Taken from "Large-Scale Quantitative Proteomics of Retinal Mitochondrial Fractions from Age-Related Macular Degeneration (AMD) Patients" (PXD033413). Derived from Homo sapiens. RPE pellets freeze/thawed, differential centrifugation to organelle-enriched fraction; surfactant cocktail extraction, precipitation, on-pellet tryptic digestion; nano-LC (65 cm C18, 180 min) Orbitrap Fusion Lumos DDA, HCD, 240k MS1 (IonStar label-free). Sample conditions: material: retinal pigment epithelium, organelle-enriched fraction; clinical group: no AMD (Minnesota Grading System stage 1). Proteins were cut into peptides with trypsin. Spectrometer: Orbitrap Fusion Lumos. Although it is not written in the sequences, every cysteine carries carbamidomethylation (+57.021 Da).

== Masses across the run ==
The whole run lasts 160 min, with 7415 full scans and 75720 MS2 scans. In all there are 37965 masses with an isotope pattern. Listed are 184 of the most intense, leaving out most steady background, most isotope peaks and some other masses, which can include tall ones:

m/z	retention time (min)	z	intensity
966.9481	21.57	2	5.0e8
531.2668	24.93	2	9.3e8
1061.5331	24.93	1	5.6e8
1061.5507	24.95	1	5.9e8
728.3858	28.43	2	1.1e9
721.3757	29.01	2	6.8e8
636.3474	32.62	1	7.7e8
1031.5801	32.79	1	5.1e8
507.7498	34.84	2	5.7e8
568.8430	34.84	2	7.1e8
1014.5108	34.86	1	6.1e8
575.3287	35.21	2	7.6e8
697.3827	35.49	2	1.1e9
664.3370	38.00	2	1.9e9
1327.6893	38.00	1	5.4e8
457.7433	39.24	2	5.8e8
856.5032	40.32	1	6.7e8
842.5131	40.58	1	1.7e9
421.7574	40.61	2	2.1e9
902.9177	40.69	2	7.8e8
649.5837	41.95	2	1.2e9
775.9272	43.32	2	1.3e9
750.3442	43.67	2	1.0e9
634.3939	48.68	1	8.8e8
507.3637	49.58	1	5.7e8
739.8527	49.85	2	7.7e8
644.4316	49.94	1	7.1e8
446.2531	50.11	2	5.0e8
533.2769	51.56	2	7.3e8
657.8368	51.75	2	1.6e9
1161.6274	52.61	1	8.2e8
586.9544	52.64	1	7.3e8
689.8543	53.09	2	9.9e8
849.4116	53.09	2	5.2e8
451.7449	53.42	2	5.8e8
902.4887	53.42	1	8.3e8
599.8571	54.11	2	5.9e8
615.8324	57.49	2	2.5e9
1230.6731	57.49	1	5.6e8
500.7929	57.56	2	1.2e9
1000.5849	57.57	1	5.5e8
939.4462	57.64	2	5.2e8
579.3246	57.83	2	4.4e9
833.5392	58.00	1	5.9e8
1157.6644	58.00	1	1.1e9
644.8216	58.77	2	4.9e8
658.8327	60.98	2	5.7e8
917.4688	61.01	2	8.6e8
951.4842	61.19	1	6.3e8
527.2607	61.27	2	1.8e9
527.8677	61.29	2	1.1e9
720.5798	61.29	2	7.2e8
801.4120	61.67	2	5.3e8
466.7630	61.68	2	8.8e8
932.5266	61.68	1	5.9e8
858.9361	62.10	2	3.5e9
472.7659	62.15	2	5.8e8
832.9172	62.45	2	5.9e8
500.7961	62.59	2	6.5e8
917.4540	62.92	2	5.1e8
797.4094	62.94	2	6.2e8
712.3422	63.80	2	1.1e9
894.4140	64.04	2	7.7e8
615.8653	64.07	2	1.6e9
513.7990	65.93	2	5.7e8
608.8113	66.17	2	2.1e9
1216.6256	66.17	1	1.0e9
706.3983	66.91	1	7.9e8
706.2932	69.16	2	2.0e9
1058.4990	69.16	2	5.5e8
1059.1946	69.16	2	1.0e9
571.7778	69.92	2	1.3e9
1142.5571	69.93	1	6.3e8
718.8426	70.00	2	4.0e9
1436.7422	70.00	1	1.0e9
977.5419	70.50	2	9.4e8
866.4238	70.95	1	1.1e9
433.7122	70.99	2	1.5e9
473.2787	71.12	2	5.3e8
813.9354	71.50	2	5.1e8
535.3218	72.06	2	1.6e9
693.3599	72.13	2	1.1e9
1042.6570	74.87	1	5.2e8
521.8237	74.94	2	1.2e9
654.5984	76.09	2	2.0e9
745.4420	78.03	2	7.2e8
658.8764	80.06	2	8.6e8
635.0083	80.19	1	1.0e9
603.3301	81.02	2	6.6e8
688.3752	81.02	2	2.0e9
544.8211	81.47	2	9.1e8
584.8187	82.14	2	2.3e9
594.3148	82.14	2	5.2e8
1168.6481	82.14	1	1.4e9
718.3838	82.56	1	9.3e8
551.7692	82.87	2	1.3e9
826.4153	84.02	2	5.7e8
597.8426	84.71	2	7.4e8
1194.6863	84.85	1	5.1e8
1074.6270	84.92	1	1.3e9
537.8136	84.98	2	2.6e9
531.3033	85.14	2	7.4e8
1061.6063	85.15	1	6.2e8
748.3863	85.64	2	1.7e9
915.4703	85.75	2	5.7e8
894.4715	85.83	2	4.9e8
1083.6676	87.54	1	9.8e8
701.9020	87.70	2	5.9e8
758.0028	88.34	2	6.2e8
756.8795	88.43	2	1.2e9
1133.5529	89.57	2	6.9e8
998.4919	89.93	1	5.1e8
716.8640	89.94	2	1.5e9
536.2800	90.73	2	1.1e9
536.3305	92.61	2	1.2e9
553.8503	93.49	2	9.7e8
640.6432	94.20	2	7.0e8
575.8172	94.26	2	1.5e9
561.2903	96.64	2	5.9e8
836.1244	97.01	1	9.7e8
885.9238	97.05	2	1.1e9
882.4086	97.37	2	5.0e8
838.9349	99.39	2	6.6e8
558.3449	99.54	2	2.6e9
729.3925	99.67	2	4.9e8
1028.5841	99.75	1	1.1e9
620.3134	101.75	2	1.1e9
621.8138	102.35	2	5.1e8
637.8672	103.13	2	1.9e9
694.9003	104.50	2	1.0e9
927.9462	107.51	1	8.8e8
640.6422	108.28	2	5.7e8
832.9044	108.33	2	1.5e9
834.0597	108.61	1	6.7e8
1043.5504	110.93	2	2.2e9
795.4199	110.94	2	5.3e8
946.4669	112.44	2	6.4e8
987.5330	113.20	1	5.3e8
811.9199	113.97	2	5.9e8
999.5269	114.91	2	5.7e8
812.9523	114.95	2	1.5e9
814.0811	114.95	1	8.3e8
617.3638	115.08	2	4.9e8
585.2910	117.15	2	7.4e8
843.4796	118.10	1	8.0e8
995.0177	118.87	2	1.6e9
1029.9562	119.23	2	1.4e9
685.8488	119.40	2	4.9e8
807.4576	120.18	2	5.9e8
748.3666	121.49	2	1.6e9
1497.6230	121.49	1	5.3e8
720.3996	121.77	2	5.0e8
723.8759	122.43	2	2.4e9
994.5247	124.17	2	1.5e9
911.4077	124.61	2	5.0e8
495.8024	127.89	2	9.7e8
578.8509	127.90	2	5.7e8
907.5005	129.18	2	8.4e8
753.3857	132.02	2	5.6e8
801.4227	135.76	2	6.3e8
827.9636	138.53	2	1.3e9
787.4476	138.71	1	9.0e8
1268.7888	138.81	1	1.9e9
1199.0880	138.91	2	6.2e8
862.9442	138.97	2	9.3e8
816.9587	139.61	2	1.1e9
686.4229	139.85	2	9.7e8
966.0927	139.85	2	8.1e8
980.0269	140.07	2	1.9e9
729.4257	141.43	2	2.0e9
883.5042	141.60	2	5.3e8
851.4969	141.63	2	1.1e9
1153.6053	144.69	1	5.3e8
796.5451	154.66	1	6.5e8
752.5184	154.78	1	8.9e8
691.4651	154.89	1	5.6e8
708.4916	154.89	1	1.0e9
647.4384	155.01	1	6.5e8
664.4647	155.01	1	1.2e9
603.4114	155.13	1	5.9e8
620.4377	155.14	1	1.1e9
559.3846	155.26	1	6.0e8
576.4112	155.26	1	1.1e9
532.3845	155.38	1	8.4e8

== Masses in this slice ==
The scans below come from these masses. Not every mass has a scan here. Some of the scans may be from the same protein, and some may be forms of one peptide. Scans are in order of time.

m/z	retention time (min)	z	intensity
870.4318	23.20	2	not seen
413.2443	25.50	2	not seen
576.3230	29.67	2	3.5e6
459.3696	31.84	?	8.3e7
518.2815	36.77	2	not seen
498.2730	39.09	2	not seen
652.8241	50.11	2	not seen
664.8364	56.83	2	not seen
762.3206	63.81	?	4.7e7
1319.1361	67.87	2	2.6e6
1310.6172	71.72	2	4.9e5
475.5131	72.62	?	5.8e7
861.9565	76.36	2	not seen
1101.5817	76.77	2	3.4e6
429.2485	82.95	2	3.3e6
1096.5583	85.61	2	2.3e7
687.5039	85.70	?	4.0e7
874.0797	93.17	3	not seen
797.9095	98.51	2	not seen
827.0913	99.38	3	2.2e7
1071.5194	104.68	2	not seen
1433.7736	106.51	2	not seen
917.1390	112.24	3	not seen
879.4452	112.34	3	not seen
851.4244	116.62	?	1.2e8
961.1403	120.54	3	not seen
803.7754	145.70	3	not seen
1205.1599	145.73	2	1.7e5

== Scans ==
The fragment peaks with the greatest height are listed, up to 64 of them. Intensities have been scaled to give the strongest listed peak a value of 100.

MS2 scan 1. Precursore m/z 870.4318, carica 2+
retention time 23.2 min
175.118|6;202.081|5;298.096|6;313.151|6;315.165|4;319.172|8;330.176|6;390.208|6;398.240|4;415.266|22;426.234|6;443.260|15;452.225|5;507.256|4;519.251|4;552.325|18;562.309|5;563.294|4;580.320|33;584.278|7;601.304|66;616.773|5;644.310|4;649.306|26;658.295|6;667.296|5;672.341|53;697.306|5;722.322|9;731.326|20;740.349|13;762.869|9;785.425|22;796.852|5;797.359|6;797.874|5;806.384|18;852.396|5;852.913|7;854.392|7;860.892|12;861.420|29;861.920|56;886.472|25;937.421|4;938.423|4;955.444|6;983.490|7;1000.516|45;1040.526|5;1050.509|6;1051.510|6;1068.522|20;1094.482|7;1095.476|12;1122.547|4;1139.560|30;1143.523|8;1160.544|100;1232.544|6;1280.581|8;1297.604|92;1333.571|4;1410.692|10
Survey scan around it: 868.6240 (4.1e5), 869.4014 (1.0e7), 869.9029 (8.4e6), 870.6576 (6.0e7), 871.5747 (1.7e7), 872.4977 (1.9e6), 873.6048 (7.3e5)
Proposed peptides:
1) KSNIHCNTIAPNAGSR, very high
Source protein: Peroxisomal multifunctional enzyme type 2 (HSD17B4, P51659)
Peak assignments: 175.118 (y1), 319.172 (y3), 390.208 (y4), 601.304 (y6), 672.341 (y7), 785.425 (y8), 886.472 (y9), 1000.516 (y10), 1160.544 (y11), 1297.604 (y12), 649.306 (y12²⁺), 1410.692 (y13), 762.869 (y14²⁺), 806.384 (y15²⁺), 330.176 (b3), 443.260 (b4), 580.320 (b5), 740.349 (b6), 854.392 (b7), 955.444 (b8), 1068.522 (b9), 1139.560 (b10), 584.278 (y6-NH3), 983.490 (y10-NH3), 1143.523 (y11-NH3), 1280.581 (y12-NH3), 797.874 (y15-NH3²⁺), 313.151 (b3-NH3), 426.234 (b4-NH3), 562.309 (b5-H2O), 563.294 (b5-NH3), 937.421 (b8-H2O), 1050.509 (b9-H2O), 415.266 (a4), 552.325 (a5), 1040.526 (a9), 861.420 (parent-H2O²⁺), 861.920 (parent-NH3²⁺), 202.081 (internal-SN), 298.096 (internal-HC), 315.165 (internal-SNI), 452.225 (internal-SNIH), 938.423 (b8-H2O isotope), 1051.510 (b9-H2O isotope)

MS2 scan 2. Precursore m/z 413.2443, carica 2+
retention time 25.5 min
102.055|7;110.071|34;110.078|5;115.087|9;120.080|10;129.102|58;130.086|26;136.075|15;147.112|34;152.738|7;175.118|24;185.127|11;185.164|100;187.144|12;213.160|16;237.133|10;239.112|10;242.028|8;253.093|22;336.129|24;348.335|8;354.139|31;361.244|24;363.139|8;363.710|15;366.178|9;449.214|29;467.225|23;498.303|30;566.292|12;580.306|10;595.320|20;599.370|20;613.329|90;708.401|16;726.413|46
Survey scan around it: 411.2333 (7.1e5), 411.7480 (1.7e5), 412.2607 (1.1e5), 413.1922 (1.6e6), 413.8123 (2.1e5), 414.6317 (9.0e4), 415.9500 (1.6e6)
Proposed peptides:
1) VIDHTIK, very high
Source protein: Peroxisomal bifunctional enzyme (EHHADH, Q08426)
Peak assignments: 147.112 (y1), 361.244 (y3), 498.303 (y4), 613.329 (y5), 726.413 (y6), 363.710 (y6²⁺), 213.160 (b2), 566.292 (b5), 129.102 (y1-H2O), 130.086 (y1-NH3), 595.320 (y5-H2O), 708.401 (y6-H2O), 185.164 (a2), 239.112 (internal-HT), 253.093 (internal-DH), 336.129 (internal-DHT-H2O), 354.139 (internal-DHT), 366.178 (internal-IDH), 467.225 (internal-IDHT), 110.071 (imm. H)

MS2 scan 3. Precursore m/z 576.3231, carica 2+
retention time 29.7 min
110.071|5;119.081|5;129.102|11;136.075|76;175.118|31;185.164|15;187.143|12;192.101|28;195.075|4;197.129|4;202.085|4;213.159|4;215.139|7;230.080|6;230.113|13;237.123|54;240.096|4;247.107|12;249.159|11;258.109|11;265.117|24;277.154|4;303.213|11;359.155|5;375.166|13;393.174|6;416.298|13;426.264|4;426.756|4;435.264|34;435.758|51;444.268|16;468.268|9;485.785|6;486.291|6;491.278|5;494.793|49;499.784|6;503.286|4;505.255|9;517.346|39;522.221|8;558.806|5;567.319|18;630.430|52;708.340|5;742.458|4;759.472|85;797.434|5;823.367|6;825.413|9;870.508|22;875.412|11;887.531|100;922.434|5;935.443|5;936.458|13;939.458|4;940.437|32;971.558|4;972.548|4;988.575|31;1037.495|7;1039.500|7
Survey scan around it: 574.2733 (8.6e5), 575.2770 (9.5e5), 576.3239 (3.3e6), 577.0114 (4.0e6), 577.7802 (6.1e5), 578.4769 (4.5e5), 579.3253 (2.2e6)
Proposed peptides:
1) YTQELTLKR, very high
Source protein: Integrin alpha-6 (ITGA6, P23229)
Peak assignments: 175.118 (y1), 303.213 (y2), 416.298 (y3), 517.346 (y4), 630.430 (y5), 759.472 (y6), 887.531 (y7), 444.268 (y7²⁺), 988.575 (y8), 494.793 (y8²⁺), 265.117 (b2), 393.174 (b3), 522.221 (b4), 870.508 (y7-NH3), 435.264 (y7-H2O²⁺), 435.758 (y7-NH3²⁺), 971.558 (y8-NH3), 485.785 (y8-H2O²⁺), 247.107 (b2-H2O), 375.166 (b3-H2O), 237.123 (a2), 567.319 (parent-H2O²⁺), 187.143 (internal-LT-CO), 197.129 (internal-LT-H2O), 215.139 (internal-LT), 230.113 (internal-TQ), 240.096 (internal-QE-H2O), 258.109 (internal-QE), 359.155 (internal-TQE), 136.075 (imm. Y)

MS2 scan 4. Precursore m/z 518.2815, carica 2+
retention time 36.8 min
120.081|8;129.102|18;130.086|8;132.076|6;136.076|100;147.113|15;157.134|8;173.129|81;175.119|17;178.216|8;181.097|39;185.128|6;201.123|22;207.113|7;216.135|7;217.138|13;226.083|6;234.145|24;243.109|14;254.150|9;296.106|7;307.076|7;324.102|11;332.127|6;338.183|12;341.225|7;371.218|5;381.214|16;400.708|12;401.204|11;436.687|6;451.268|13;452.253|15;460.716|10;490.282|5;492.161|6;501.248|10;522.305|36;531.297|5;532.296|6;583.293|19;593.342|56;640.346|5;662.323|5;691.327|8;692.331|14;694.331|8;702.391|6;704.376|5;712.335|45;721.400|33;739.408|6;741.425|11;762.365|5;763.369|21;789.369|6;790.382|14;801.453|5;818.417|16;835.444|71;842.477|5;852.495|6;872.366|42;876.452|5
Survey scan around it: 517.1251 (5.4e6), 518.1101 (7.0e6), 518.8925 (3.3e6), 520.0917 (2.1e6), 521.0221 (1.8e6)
Proposed peptides:
1) SLNQAALYR, very high
Source protein: Peroxisomal multifunctional enzyme type 2 (HSD17B4, P51659)
Peak assignments: 175.119 (y1), 338.183 (y2), 451.268 (y3), 522.305 (y4), 593.342 (y5), 721.400 (y6), 835.444 (y7), 201.123 (b2), 704.376 (y6-NH3), 818.417 (y7-NH3), 173.129 (a2), 157.134 (internal-AL-CO), 185.128 (internal-AL), 243.109 (internal-NQ), 136.076 (imm. Y)

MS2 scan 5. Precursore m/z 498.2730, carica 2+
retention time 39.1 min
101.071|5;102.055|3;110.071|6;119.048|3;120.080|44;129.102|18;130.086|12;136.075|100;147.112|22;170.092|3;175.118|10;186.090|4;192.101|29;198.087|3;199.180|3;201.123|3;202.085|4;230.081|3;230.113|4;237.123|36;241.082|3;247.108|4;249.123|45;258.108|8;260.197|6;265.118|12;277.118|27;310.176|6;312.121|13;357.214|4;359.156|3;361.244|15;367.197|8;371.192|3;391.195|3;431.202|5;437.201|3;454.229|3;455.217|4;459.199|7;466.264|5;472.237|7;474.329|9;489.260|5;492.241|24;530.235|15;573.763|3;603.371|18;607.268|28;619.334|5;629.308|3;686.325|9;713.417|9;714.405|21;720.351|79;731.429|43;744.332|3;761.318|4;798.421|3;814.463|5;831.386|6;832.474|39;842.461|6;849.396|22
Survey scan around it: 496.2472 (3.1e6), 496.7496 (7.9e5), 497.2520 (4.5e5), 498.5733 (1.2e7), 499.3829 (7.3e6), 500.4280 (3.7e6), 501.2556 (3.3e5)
Against scan 3, this peptide measures about 156.10 Da lighter. Shared peaks include scan 3's b2. Moved by the same mass: that scan's y2 to 147.112 (y1 here), y3 to 260.197 (y2 here), y4 to 361.244 (y3 here), y5 to 474.329 (y4 here), y6 to 603.371 (y5 here).
Proposed peptides:
1) YTQELTLK, very high
Source protein: Integrin alpha-6 (ITGA6, P23229)
Peak assignments: 147.112 (y1), 260.197 (y2), 361.244 (y3), 474.329 (y4), 603.371 (y5), 731.429 (y6), 832.474 (y7), 265.118 (b2), 129.102 (y1-H2O), 130.086 (y1-NH3), 713.417 (y6-H2O), 714.405 (y6-NH3), 357.214 (y6-H2O²⁺), 814.463 (y7-H2O), 247.108 (b2-H2O), 237.123 (a2), 230.113 (internal-TQ), 258.108 (internal-QE), 359.156 (internal-TQE), 371.192 (internal-QEL), 472.237 (internal-TQEL), 101.071 (imm. Q), 102.055 (imm. E), 136.075 (imm. Y)
Probably co-isolated: FELDTSER, charge 2, m/z 498.73; its peaks: 175.118 (y1), 277.118 (b2), 391.195 (y3), 492.241 (y4), 607.268 (y5), 720.351 (y6), 849.396 (y7)

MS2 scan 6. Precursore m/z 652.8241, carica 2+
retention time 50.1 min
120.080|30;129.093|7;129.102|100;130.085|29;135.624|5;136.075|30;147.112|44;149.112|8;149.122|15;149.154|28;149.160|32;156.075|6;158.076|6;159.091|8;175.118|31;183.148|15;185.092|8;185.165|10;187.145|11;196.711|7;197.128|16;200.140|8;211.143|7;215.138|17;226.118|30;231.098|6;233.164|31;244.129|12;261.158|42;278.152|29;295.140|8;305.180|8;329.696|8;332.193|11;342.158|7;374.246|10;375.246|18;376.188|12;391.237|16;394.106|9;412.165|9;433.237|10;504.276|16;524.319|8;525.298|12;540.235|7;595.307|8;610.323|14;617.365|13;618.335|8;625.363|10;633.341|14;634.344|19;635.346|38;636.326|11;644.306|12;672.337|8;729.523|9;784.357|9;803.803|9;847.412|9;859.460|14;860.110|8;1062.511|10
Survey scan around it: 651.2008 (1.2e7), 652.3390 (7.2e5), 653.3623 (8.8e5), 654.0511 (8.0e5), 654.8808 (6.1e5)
Proposed peptides:
1) DSDKNQLATANK, very high
Source protein: Peroxisomal bifunctional enzyme (EHHADH, Q08426)
Peak assignments: 147.112 (y1), 261.158 (y2), 332.193 (y3), 433.237 (y4), 504.276 (y5), 617.365 (y6), 859.460 (y8), 595.307 (y11²⁺), 129.102 (y1-H2O), 130.085 (y1-NH3), 244.129 (y2-NH3), 784.357 (b7-NH3), 644.306 (parent-NH3²⁺)

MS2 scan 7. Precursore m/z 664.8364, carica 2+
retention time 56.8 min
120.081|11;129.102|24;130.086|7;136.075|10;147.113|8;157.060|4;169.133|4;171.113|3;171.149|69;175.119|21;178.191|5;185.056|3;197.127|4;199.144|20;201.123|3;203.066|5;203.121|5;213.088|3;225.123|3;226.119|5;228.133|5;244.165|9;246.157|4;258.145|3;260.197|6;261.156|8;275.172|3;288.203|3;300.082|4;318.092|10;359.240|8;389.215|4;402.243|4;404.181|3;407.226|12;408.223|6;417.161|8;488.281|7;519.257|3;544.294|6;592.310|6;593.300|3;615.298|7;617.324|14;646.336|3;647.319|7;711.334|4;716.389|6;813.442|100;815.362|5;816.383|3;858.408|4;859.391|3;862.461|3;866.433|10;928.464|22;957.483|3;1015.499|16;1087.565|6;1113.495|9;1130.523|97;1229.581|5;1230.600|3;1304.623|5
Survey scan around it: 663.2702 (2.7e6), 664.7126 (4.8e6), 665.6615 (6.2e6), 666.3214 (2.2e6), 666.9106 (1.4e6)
Proposed peptides:
1) VVN[+0.9840]SDPVEEAIR, very high
Source protein: Peroxisomal bifunctional enzyme (EHHADH, Q08426)
Peak assignments: 175.119 (y1), 288.203 (y2), 359.240 (y3), 488.281 (y4), 617.324 (y5), 716.389 (y6), 813.442 (y7), 407.226 (y7²⁺), 928.464 (y8), 1015.499 (y9), 1130.523 (y10), 1229.581 (y11), 615.298 (y11²⁺), 199.144 (b2), 1113.495 (y10-NH3), 171.149 (a2), 169.133 (internal-PV-CO), 185.056 (internal-N[+0.9840]S-H2O), 197.127 (internal-PV), 203.066 (internal-N[+0.9840]S), 213.088 (internal-DP), 300.082 (internal-N[+0.9840]SD-H2O), 318.092 (internal-N[+0.9840]SD), 417.161 (internal-VN[+0.9840]SD)

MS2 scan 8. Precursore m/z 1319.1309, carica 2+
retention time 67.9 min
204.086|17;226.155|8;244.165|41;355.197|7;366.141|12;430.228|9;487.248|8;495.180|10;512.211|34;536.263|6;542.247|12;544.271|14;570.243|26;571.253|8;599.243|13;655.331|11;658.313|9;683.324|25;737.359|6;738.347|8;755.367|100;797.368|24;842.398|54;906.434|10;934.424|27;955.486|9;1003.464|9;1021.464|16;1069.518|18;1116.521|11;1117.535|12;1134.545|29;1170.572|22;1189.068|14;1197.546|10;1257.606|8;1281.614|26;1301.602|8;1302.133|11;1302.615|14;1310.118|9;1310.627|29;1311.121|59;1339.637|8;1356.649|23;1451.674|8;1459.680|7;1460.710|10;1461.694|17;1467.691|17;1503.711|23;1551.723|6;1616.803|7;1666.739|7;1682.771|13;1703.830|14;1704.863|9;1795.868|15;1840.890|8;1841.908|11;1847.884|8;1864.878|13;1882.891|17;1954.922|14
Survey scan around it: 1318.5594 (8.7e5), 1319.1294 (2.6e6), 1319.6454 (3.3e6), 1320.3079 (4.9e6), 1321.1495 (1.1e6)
Proposed peptides:
1) FNGGGHINHSIFWTNLSPNGGGEPK, very high
Source protein: Superoxide dismutase [Mn], mitochondrial (SOD2, P04179)
Peak assignments: 244.165 (y2), 430.228 (y4), 487.248 (y5), 544.271 (y6), 658.313 (y7), 755.367 (y8), 842.398 (y9), 955.486 (y10), 1069.518 (y11), 1170.572 (y12), 1356.649 (y13), 1503.711 (y14), 1616.803 (y15), 1703.830 (y16), 1840.890 (y17), 1954.922 (y18), 570.243 (b6), 683.324 (b7), 797.368 (b8), 934.424 (b9), 1021.464 (b10), 1134.545 (b11), 1281.614 (b12), 1467.691 (b13), 1682.771 (b15), 1795.868 (b16), 1882.891 (b17), 1197.546 (b23²⁺), 226.155 (y2-H2O), 355.197 (y3-H2O), 737.359 (y8-H2O), 738.347 (y8-NH3), 1339.637 (y13-NH3), 1116.521 (b11-H2O), 1551.723 (b14-NH3), 1864.878 (b17-H2O), 542.247 (a6), 655.331 (a7), 906.434 (a9), 1310.118 (parent-H2O²⁺), 1310.627 (parent-NH3²⁺), 512.211 (internal-PNGGGE), 1311.121 (parent-NH3²⁺ isotope), 1841.908 (y17 isotope)

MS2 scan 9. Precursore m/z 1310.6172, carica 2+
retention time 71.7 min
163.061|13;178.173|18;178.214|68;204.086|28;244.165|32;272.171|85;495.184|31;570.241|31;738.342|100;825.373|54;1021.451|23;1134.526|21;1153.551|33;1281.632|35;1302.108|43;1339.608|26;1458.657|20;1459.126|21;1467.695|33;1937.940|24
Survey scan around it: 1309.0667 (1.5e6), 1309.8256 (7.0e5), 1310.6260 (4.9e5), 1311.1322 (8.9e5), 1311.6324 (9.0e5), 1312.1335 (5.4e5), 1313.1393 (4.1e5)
Proposed peptides:
1) FNGGGHINHSIFWTNLSPN[-17.0265]GGGEPK, very low
Source protein: Superoxide dismutase [Mn], mitochondrial (SOD2, P04179), if the peptide is right
Peak assignments: 244.165 (y2), 738.342 (y8), 825.373 (y9), 1153.551 (y12), 1339.608 (y13), 1937.940 (y18), 570.241 (b6), 1021.451 (b10), 1134.526 (b11), 1281.632 (b12), 1467.695 (b13), 1302.108 (parent-NH3²⁺), 495.184 (internal-PN[-17.0265]GGGE)

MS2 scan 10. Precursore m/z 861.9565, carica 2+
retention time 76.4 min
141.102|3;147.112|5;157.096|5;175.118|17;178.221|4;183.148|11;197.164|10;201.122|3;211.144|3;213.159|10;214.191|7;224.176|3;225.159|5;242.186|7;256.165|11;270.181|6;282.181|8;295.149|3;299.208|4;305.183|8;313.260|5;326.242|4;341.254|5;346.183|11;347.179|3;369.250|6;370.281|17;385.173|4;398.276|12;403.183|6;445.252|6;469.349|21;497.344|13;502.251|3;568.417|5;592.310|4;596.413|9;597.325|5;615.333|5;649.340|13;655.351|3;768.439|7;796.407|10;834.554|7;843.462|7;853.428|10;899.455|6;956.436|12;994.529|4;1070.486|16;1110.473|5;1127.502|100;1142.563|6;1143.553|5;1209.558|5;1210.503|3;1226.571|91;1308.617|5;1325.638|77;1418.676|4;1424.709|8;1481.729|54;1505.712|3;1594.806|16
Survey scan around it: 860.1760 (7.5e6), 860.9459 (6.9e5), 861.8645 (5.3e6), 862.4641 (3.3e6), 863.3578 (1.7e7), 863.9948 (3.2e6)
Proposed peptides:
1) KIGVVVGNCFGFVGNR, very high
Source protein: Peroxisomal bifunctional enzyme (EHHADH, Q08426)
Peak assignments: 175.118 (y1), 346.183 (y3), 445.252 (y4), 649.340 (y6), 796.407 (y7), 956.436 (y8), 1070.486 (y9), 1127.502 (y10), 1226.571 (y11), 1325.638 (y12), 1424.709 (y13), 1481.729 (y14), 1594.806 (y15), 242.186 (b2), 299.208 (b3), 398.276 (b4), 497.344 (b5), 596.413 (b6), 1110.473 (y10-NH3), 1308.617 (y12-NH3), 224.176 (b2-H2O), 225.159 (b2-NH3), 282.181 (b3-NH3), 214.191 (a2), 370.281 (a4), 469.349 (a5), 568.417 (a6), 157.096 (internal-GV), 256.165 (internal-GVV), 270.181 (internal-IGV), 369.250 (internal-IGVV)

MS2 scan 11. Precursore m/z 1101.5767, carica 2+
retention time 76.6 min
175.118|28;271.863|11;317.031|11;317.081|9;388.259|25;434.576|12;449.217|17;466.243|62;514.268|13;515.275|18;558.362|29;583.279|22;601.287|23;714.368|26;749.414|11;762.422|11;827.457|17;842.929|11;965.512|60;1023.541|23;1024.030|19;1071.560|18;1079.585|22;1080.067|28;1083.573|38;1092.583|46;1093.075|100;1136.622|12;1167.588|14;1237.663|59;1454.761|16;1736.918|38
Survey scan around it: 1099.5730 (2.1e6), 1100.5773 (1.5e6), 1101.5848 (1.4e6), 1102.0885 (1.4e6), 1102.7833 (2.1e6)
Proposed peptides:
1) RPPDAVLTDTTSLNQAALYR, high
Source protein: Peroxisomal multifunctional enzyme type 2 (HSD17B4, P51659)
Peak assignments: 175.118 (y1), 1136.622 (y10), 1237.663 (y11), 1736.918 (y16), 1023.541 (y19²⁺), 466.243 (b4), 965.512 (b9), 1167.588 (b11), 449.217 (b4-NH3), 1092.583 (parent-H2O²⁺), 1093.075 (parent-NH3²⁺)

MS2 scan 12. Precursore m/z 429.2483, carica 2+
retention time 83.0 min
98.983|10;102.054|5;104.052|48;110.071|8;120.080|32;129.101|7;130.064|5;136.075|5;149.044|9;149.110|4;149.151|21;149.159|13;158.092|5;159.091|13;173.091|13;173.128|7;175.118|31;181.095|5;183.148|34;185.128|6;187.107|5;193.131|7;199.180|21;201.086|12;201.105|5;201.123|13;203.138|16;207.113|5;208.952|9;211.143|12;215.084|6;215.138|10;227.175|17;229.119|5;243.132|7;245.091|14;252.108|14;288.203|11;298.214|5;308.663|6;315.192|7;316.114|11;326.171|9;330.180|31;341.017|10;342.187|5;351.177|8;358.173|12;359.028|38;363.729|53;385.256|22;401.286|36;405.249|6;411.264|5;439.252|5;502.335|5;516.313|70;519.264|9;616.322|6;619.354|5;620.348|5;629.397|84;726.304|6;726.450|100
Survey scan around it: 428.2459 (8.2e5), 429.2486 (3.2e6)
Proposed peptides:
1) MPLDILR, very high
Source protein: Ras-related protein Rab-12 (RAB12, Q6IQ22)
Peak assignments: 175.118 (y1), 288.203 (y2), 401.286 (y3), 516.313 (y4), 629.397 (y5), 726.450 (y6), 363.729 (y6²⁺), 342.187 (b3), 158.092 (y1-NH3), 201.105 (a2), 183.148 (internal-PL-CO), 199.180 (internal-IL-CO), 201.123 (internal-LD-CO), 211.143 (internal-PL), 227.175 (internal-IL), 229.119 (internal-LD), 326.171 (internal-PLD), 439.252 (internal-PLDI), 104.052 (imm. M)

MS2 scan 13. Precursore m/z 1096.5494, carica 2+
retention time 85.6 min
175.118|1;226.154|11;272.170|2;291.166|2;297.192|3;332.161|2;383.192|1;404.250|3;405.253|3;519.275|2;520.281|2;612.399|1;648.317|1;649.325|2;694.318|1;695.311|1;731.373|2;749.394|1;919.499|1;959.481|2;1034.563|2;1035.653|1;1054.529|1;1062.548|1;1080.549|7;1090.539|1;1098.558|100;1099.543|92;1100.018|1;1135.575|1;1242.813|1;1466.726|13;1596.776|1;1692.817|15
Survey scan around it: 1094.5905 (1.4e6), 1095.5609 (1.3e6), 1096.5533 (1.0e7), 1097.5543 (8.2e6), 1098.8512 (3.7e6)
Proposed peptides: none found

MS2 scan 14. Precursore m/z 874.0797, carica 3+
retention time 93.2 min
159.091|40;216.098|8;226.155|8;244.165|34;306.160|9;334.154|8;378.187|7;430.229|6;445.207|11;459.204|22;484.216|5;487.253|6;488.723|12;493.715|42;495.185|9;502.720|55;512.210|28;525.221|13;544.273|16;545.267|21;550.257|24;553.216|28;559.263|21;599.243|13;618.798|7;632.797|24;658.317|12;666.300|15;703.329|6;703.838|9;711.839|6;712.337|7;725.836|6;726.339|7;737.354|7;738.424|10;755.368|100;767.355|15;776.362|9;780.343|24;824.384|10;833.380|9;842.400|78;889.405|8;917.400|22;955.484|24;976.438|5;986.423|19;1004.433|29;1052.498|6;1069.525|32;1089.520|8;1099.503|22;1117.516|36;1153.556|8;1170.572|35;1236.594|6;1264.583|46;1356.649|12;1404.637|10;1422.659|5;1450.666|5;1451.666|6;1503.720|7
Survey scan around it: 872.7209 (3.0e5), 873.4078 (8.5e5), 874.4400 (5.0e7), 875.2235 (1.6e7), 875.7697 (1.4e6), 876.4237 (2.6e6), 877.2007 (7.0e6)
Against scan 8, this peptide measures about 17.03 Da lighter. The peaks in common include that scan's y7, y8, y9, y10, y11, y12, y13 and y14. Moved by the same mass: scan 8's b6 to 553.216, b7 to 666.300, b8 to 780.343, b9 to 917.400, b10 to 1004.433.
Proposed peptides:
1) FN[-17.0265]GGGHINHSIFWTNLSPNGGGEPK, moderate
Source protein: Superoxide dismutase [Mn], mitochondrial (SOD2, P04179), if the peptide is right
Peak assignments: 244.165 (y2), 430.229 (y4), 487.253 (y5), 544.273 (y6), 658.317 (y7), 755.368 (y8), 378.187 (y8²⁺), 842.400 (y9), 955.484 (y10), 1069.525 (y11), 1170.572 (y12), 1356.649 (y13), 1503.720 (y14), 553.216 (b6), 666.300 (b7), 780.343 (b8), 917.400 (b9), 459.204 (b9²⁺), 1004.433 (b10), 502.720 (b10²⁺), 1117.516 (b11), 559.263 (b11²⁺), 1264.583 (b12), 632.797 (b12²⁺), 1450.666 (b13), 725.836 (b13²⁺), 776.362 (b14²⁺), 833.380 (b15²⁺), 226.155 (y2-H2O), 737.354 (y8-H2O), 824.384 (y9-H2O), 1052.498 (y11-NH3), 1153.556 (y12-NH3), 986.423 (b10-H2O), 493.715 (b10-H2O²⁺), 1099.503 (b11-H2O), 550.257 (b11-H2O²⁺), 767.355 (b14-H2O²⁺), 525.221 (a6), 889.405 (a9), 976.438 (a10), 1089.520 (a11), 1236.594 (a12), 216.098 (internal-TN), 306.160 (internal-FW-CO), 334.154 (internal-FW), 512.210 (internal-PNGGGE), 159.091 (imm. W), 726.339 (b13²⁺ isotope), 1451.666 (b13 isotope)

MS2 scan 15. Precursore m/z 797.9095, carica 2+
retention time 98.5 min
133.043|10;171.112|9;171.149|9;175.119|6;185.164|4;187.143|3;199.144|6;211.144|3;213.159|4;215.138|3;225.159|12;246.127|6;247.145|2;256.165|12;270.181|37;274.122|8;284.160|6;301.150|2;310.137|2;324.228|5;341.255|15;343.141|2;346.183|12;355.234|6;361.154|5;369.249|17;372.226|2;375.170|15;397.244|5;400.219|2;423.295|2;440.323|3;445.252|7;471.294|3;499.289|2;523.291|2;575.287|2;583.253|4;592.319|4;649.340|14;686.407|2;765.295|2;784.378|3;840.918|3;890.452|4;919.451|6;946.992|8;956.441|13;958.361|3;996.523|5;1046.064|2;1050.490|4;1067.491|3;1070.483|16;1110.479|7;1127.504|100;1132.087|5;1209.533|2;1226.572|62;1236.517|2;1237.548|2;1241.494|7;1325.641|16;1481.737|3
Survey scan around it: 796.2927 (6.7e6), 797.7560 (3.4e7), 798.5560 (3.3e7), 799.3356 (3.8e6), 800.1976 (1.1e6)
Compared with scan 10, this peptide measures about 128.09 Da lighter. Recurring here: scan 10's y4, y6, y8, y9, y10, y11, y12 and y14. Moved by the same mass: scan 10's b3 to 171.112 (b2 here), b4 to 270.181 (b3 here), b5 to 369.249 (b4 here).
Proposed peptides:
1) IGVVVGNCFGFVGNR, very high
Source protein: Peroxisomal bifunctional enzyme (EHHADH, Q08426)
Peak assignments: 175.119 (y1), 346.183 (y3), 445.252 (y4), 592.319 (y5), 649.340 (y6), 956.441 (y8), 1070.483 (y9), 1127.504 (y10), 1226.572 (y11), 1325.641 (y12), 1481.737 (y14), 171.112 (b2), 270.181 (b3), 369.249 (b4), 1110.479 (y10-NH3), 341.255 (a4), 171.149 (internal-VV-CO), 199.144 (internal-VV), 247.145 (internal-FV), 256.165 (internal-GVV), 355.234 (internal-GVVV), 133.043 (imm. C(cam))

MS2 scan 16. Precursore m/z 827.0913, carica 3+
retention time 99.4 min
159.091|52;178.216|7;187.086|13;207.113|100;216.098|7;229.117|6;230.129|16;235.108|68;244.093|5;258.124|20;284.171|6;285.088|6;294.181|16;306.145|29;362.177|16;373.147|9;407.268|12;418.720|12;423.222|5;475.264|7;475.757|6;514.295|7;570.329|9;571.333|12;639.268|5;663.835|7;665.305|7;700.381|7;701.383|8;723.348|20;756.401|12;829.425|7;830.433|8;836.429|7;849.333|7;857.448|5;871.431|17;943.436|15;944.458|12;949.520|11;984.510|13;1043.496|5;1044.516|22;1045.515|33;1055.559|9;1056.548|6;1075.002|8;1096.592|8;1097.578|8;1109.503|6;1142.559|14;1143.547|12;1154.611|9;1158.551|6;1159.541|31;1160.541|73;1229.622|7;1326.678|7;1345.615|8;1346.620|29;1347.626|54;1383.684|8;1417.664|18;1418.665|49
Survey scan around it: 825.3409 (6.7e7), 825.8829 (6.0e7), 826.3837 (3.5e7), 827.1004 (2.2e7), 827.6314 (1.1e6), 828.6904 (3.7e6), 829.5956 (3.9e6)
Proposed peptides:
1) PPEVYHLLFGPSSALDSQSGLHK, very high
Source protein: ATP-binding cassette sub-family A member 2 (ABCA2, Q9BZC7)
Peak assignments: 284.171 (y2), 756.401 (y7), 871.431 (y8), 984.510 (y9), 1055.559 (y10), 1142.559 (y11), 1229.622 (y12), 1326.678 (y13), 663.835 (y13²⁺), 1383.684 (y14), 423.222 (b4), 723.348 (b6), 362.177 (b6²⁺), 836.429 (b7), 418.720 (b7²⁺), 949.520 (b8), 475.264 (b8²⁺), 1096.592 (b9), 306.145 (b3-H2O), 1158.551 (b22-NH3²⁺)

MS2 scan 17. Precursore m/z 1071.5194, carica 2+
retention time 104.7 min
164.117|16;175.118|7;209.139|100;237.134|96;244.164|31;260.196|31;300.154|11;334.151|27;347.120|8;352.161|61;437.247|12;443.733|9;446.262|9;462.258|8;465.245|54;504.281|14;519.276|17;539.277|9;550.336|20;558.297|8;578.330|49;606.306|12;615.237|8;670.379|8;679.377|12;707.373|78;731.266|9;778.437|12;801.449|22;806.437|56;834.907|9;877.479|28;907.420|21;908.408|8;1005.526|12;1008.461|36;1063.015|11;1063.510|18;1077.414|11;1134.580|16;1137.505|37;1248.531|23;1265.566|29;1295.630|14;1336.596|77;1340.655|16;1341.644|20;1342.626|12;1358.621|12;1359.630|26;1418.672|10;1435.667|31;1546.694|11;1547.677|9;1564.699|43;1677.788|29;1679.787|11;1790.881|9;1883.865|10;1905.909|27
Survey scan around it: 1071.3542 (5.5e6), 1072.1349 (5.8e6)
Proposed peptides:
1) HVDLLEVAQETD[-18.0106]GFSGSDLK, moderate
Source protein: Outer mitochondrial transmembrane helix translocase (ATAD1, Q8NBU5), if the peptide is right
Peak assignments: 260.196 (y2), 462.258 (y4), 519.276 (y5), 606.306 (y6), 907.420 (y9), 1008.461 (y10), 1137.505 (y11), 1265.566 (y12), 1336.596 (y13), 1435.667 (y14), 1564.699 (y15), 1677.788 (y16), 1790.881 (y17), 1905.909 (y18), 237.134 (b2), 352.161 (b3), 465.245 (b4), 578.330 (b5), 707.373 (b6), 806.437 (b7), 877.479 (b8), 1005.526 (b9), 1134.580 (b10), 1248.531 (y12-NH3), 1546.694 (y15-H2O), 1547.677 (y15-NH3), 334.151 (b3-H2O), 209.139 (a2), 437.247 (a4), 550.336 (a5), 679.377 (a6), 1063.015 (parent-NH3²⁺), 300.154 (internal-EVA), 347.120 (internal-SGSD), 1063.510 (parent-NH3²⁺ isotope)

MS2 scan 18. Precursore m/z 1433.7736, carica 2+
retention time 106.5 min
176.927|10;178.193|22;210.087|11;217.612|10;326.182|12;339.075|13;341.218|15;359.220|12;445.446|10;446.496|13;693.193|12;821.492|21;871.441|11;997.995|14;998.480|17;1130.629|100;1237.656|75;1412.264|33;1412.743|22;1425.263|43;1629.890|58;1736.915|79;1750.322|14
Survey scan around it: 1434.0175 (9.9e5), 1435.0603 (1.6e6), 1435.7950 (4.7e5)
Compared with scan 11, the neutral mass is about 664.39 Da heavier. The peaks in common include that scan's y11 and y16. Moved by the same mass: scan 11's b4 to 1130.629 (b11 here), b9 to 1629.890 (b16 here).
Proposed peptides:
1) VAVAIPNRPPDAVLTDTTSLNQAALYR, low
Source protein: Peroxisomal multifunctional enzyme type 2 (HSD17B4, P51659), if the peptide is right
Peak assignments: 1237.656 (y11), 1736.915 (y16), 341.218 (b4), 821.492 (b8), 1130.629 (b11), 1629.890 (b16), 1425.263 (parent-NH3²⁺)

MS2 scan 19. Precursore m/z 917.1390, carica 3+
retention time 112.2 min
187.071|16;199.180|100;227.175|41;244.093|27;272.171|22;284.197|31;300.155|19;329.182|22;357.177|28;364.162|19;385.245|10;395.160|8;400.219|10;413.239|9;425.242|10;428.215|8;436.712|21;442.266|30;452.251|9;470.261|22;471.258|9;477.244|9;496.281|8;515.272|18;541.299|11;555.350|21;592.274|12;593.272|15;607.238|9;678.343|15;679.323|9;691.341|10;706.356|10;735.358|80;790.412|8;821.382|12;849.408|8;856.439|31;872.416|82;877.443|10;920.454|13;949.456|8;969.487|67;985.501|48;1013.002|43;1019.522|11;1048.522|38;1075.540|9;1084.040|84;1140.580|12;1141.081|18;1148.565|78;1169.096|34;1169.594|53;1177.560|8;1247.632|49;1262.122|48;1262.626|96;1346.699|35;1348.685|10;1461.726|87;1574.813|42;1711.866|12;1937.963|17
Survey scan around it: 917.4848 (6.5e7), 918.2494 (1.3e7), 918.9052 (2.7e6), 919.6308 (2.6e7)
Proposed peptides:
1) ILGEGIAASPEHIDVVYLHGYGWPR, very high
Source protein: Peroxisomal bifunctional enzyme (EHHADH, Q08426)
Peak assignments: 272.171 (y2), 515.272 (y4), 735.358 (y6), 872.416 (y7), 436.712 (y7²⁺), 985.501 (y8), 1148.565 (y9), 1247.632 (y10), 1346.699 (y11), 1461.726 (y12), 1574.813 (y13), 1711.866 (y14), 856.439 (y14²⁺), 1937.963 (y16), 969.487 (y16²⁺), 1013.002 (y17²⁺), 1048.522 (y18²⁺), 1084.040 (y19²⁺), 1140.580 (y20²⁺), 1169.096 (y21²⁺), 1262.122 (y23²⁺), 227.175 (b2), 284.197 (b3), 413.239 (b4), 470.261 (b5), 452.251 (b5-H2O), 199.180 (a2), 385.245 (a4), 442.266 (a5), 187.071 (internal-GE), 244.093 (internal-GEG), 300.155 (internal-LGE), 357.177 (internal-LGEG), 364.162 (internal-PEH), 477.244 (internal-PEHI), 592.274 (internal-PEHID), 691.341 (internal-PEHIDV), 1141.081 (y20²⁺ isotope), 1169.594 (y21²⁺ isotope), 1262.626 (y23²⁺ isotope)

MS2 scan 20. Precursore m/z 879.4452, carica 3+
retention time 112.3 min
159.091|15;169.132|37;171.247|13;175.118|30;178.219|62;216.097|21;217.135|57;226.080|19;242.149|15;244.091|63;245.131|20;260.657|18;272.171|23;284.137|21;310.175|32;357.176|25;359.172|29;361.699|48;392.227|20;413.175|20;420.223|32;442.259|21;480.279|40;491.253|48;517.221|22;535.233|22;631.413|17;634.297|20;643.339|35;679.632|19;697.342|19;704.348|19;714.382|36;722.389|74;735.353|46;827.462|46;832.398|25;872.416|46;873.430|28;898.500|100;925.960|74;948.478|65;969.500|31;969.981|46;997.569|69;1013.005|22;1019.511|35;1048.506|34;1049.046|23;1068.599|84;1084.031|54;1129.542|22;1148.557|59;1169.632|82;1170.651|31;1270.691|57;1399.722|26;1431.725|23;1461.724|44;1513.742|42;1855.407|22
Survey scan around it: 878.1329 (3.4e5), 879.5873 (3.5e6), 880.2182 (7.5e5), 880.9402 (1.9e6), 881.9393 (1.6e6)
Against scan 19, the neutral mass is about 113.08 Da lighter. The peaks in common include that scan's y2, y6, y7, y9, y12, y17²⁺, y18²⁺ and y19²⁺. Moved by the same mass: scan 19's b5 to 357.176 (b4 here).
Proposed peptides:
1) LGEGIAASPEHIDVVYLHGYGWPR, high
Source protein: Peroxisomal bifunctional enzyme (EHHADH, Q08426)
Peak assignments: 175.118 (y1), 272.171 (y2), 735.353 (y6), 872.416 (y7), 1148.557 (y9), 1461.724 (y12), 1013.005 (y17²⁺), 1048.506 (y18²⁺), 1084.031 (y19²⁺), 357.176 (b4), 873.430 (parent-H2O³⁺), 226.080 (internal-GEG-H2O), 242.149 (internal-GIA), 244.091 (internal-GEG), 159.091 (imm. W)

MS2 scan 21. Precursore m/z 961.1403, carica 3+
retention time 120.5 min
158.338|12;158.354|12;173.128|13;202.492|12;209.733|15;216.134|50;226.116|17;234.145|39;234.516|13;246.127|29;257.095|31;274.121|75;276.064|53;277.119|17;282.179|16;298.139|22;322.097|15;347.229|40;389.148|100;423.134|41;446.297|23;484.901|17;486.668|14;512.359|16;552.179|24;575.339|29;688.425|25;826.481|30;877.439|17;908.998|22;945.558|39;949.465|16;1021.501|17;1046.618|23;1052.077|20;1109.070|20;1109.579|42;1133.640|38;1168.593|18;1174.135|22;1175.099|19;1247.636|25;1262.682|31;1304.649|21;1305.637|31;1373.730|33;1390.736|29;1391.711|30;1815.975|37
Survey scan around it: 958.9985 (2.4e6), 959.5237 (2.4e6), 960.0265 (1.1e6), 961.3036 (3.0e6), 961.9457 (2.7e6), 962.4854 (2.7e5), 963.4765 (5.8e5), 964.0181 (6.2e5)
Proposed peptides:
1) ICDFEN[+0.9840]ASKPQSIQESTGSIIEVLSK, high
2) ICDFENASKPQ[+0.9840]SIQESTGSIIEVLSK, very low
The fragments leave the site open.
Source protein: Peroxisomal multifunctional enzyme type 2 (HSD17B4, P51659)
Peak assignments (first sequence): 234.145 (y2), 347.229 (y3), 446.297 (y4), 575.339 (y5), 688.425 (y6), 945.558 (y9), 1046.618 (y10), 1133.640 (y11), 1262.682 (y12), 1390.736 (y13), 1815.975 (y17), 1109.070 (y21²⁺), 1304.649 (y24²⁺), 274.121 (b2), 389.148 (b3), 216.134 (y2-H2O), 1373.730 (y13-NH3), 246.127 (a2), 226.116 (internal-PQ), 276.064 (internal-CD), 277.119 (internal-FE), 423.134 (internal-CDF), 552.179 (internal-CDFE), 1109.579 (y21²⁺ isotope)

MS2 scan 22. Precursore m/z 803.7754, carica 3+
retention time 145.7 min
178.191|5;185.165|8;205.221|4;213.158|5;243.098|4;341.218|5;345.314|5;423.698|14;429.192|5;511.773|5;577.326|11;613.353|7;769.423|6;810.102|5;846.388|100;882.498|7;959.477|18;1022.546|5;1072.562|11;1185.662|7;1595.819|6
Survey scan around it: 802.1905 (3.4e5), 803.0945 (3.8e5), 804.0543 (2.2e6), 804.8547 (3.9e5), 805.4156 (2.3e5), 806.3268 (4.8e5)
Proposed peptides:
1) VLQDVDVLSALALLLPQGACTGR, high
Source protein: ATP-binding cassette sub-family A member 2 (ABCA2, Q9BZC7)
Peak assignments: 846.388 (y8), 423.698 (y8²⁺), 959.477 (y9), 1072.562 (y10), 1185.662 (y11), 213.158 (b2), 341.218 (b3), 769.423 (b7), 882.498 (b8), 1022.546 (b10-H2O), 185.165 (a2)

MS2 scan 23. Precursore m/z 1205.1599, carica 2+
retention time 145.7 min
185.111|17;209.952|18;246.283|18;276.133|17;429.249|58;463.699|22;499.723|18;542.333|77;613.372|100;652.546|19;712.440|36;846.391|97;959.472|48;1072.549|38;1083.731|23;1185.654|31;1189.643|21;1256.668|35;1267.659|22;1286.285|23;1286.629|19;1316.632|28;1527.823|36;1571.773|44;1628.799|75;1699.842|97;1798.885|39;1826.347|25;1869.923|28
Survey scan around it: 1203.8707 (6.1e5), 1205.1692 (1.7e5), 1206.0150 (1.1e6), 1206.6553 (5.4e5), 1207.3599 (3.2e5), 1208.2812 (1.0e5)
The same neutral mass as scan 22, in a different charge state and at about the same time. The peaks in common include that scan's y8, y9, y10 and y11.
Proposed peptides:
1) VLQDVDVLSALALLLPQGACTGR, high
Source protein: ATP-binding cassette sub-family A member 2 (ABCA2, Q9BZC7)
Peak assignments: 846.391 (y8), 959.472 (y9), 1072.549 (y10), 1185.654 (y11), 1256.668 (y12), 1527.823 (y15)

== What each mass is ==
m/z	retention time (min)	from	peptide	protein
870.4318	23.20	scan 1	KSNIHCNTIAPNAGSR	HSD17B4
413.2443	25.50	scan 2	VIDHTIK	EHHADH
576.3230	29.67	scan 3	YTQELTLKR	ITGA6
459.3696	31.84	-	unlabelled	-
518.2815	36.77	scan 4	SLNQAALYR	HSD17B4
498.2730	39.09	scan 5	YTQELTLK	ITGA6
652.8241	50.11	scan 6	DSDKNQLATANK	EHHADH
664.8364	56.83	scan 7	VVN[+0.9840]SDPVEEAIR	EHHADH
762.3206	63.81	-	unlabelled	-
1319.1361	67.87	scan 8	FNGGGHINHSIFWTNLSPNGGGEPK	SOD2
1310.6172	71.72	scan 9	FNGGGHINHSIFWTNLSPN[-17.0265]GGGEPK (only a guess)	SOD2, if the peptide is right
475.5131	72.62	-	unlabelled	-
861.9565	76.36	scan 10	KIGVVVGNCFGFVGNR	EHHADH
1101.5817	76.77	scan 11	RPPDAVLTDTTSLNQAALYR	HSD17B4
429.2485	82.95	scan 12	MPLDILR	RAB12
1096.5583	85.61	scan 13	unlabelled	-
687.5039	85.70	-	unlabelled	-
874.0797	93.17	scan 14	FN[-17.0265]GGGHINHSIFWTNLSPNGGGEPK (uncertain)	SOD2, if the peptide is right
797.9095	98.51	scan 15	IGVVVGNCFGFVGNR	EHHADH
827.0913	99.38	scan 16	PPEVYHLLFGPSSALDSQSGLHK	ABCA2
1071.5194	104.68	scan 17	HVDLLEVAQETD[-18.0106]GFSGSDLK (uncertain)	ATAD1, if the peptide is right
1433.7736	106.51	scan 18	VAVAIPNRPPDAVLTDTTSLNQAALYR (uncertain)	HSD17B4, if the peptide is right
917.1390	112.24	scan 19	ILGEGIAASPEHIDVVYLHGYGWPR	EHHADH
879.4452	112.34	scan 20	LGEGIAASPEHIDVVYLHGYGWPR	EHHADH
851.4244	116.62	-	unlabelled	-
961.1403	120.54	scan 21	ICDFEN[+0.9840]ASKPQSIQESTGSIIEVLSK (site uncertain)	HSD17B4
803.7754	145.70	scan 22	VLQDVDVLSALALLLPQGACTGR	ABCA2
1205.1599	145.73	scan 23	VLQDVDVLSALALLLPQGACTGR	ABCA2

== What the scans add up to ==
- Scans 1, 4, 11 and 21: 4 peptides of Peroxisomal multifunctional enzyme type 2 (HSD17B4, P51659). These scans cover residues 184-199, 276-301 and 487-506 of its 736 residues. Scan 18 may belong here too.
- Scans 2, 6, 7, 10, 15, 19 and 20: 7 peptides of Peroxisomal bifunctional enzyme (EHHADH, Q08426). These scans cover residues 40-46, 172-183, 327-338, 468-483 and 634-658 of its 723 residues.
- Scans 3 and 5: 2 peptides of Integrin alpha-6 (ITGA6, P23229). These scans cover residues 587-595 of its 1130 residues.
- Scans 16, 22 and 23: 2 peptides of ATP-binding cassette sub-family A member 2 (ABCA2, Q9BZC7). These scans cover residues 186-208 and 332-354 of its 2435 residues.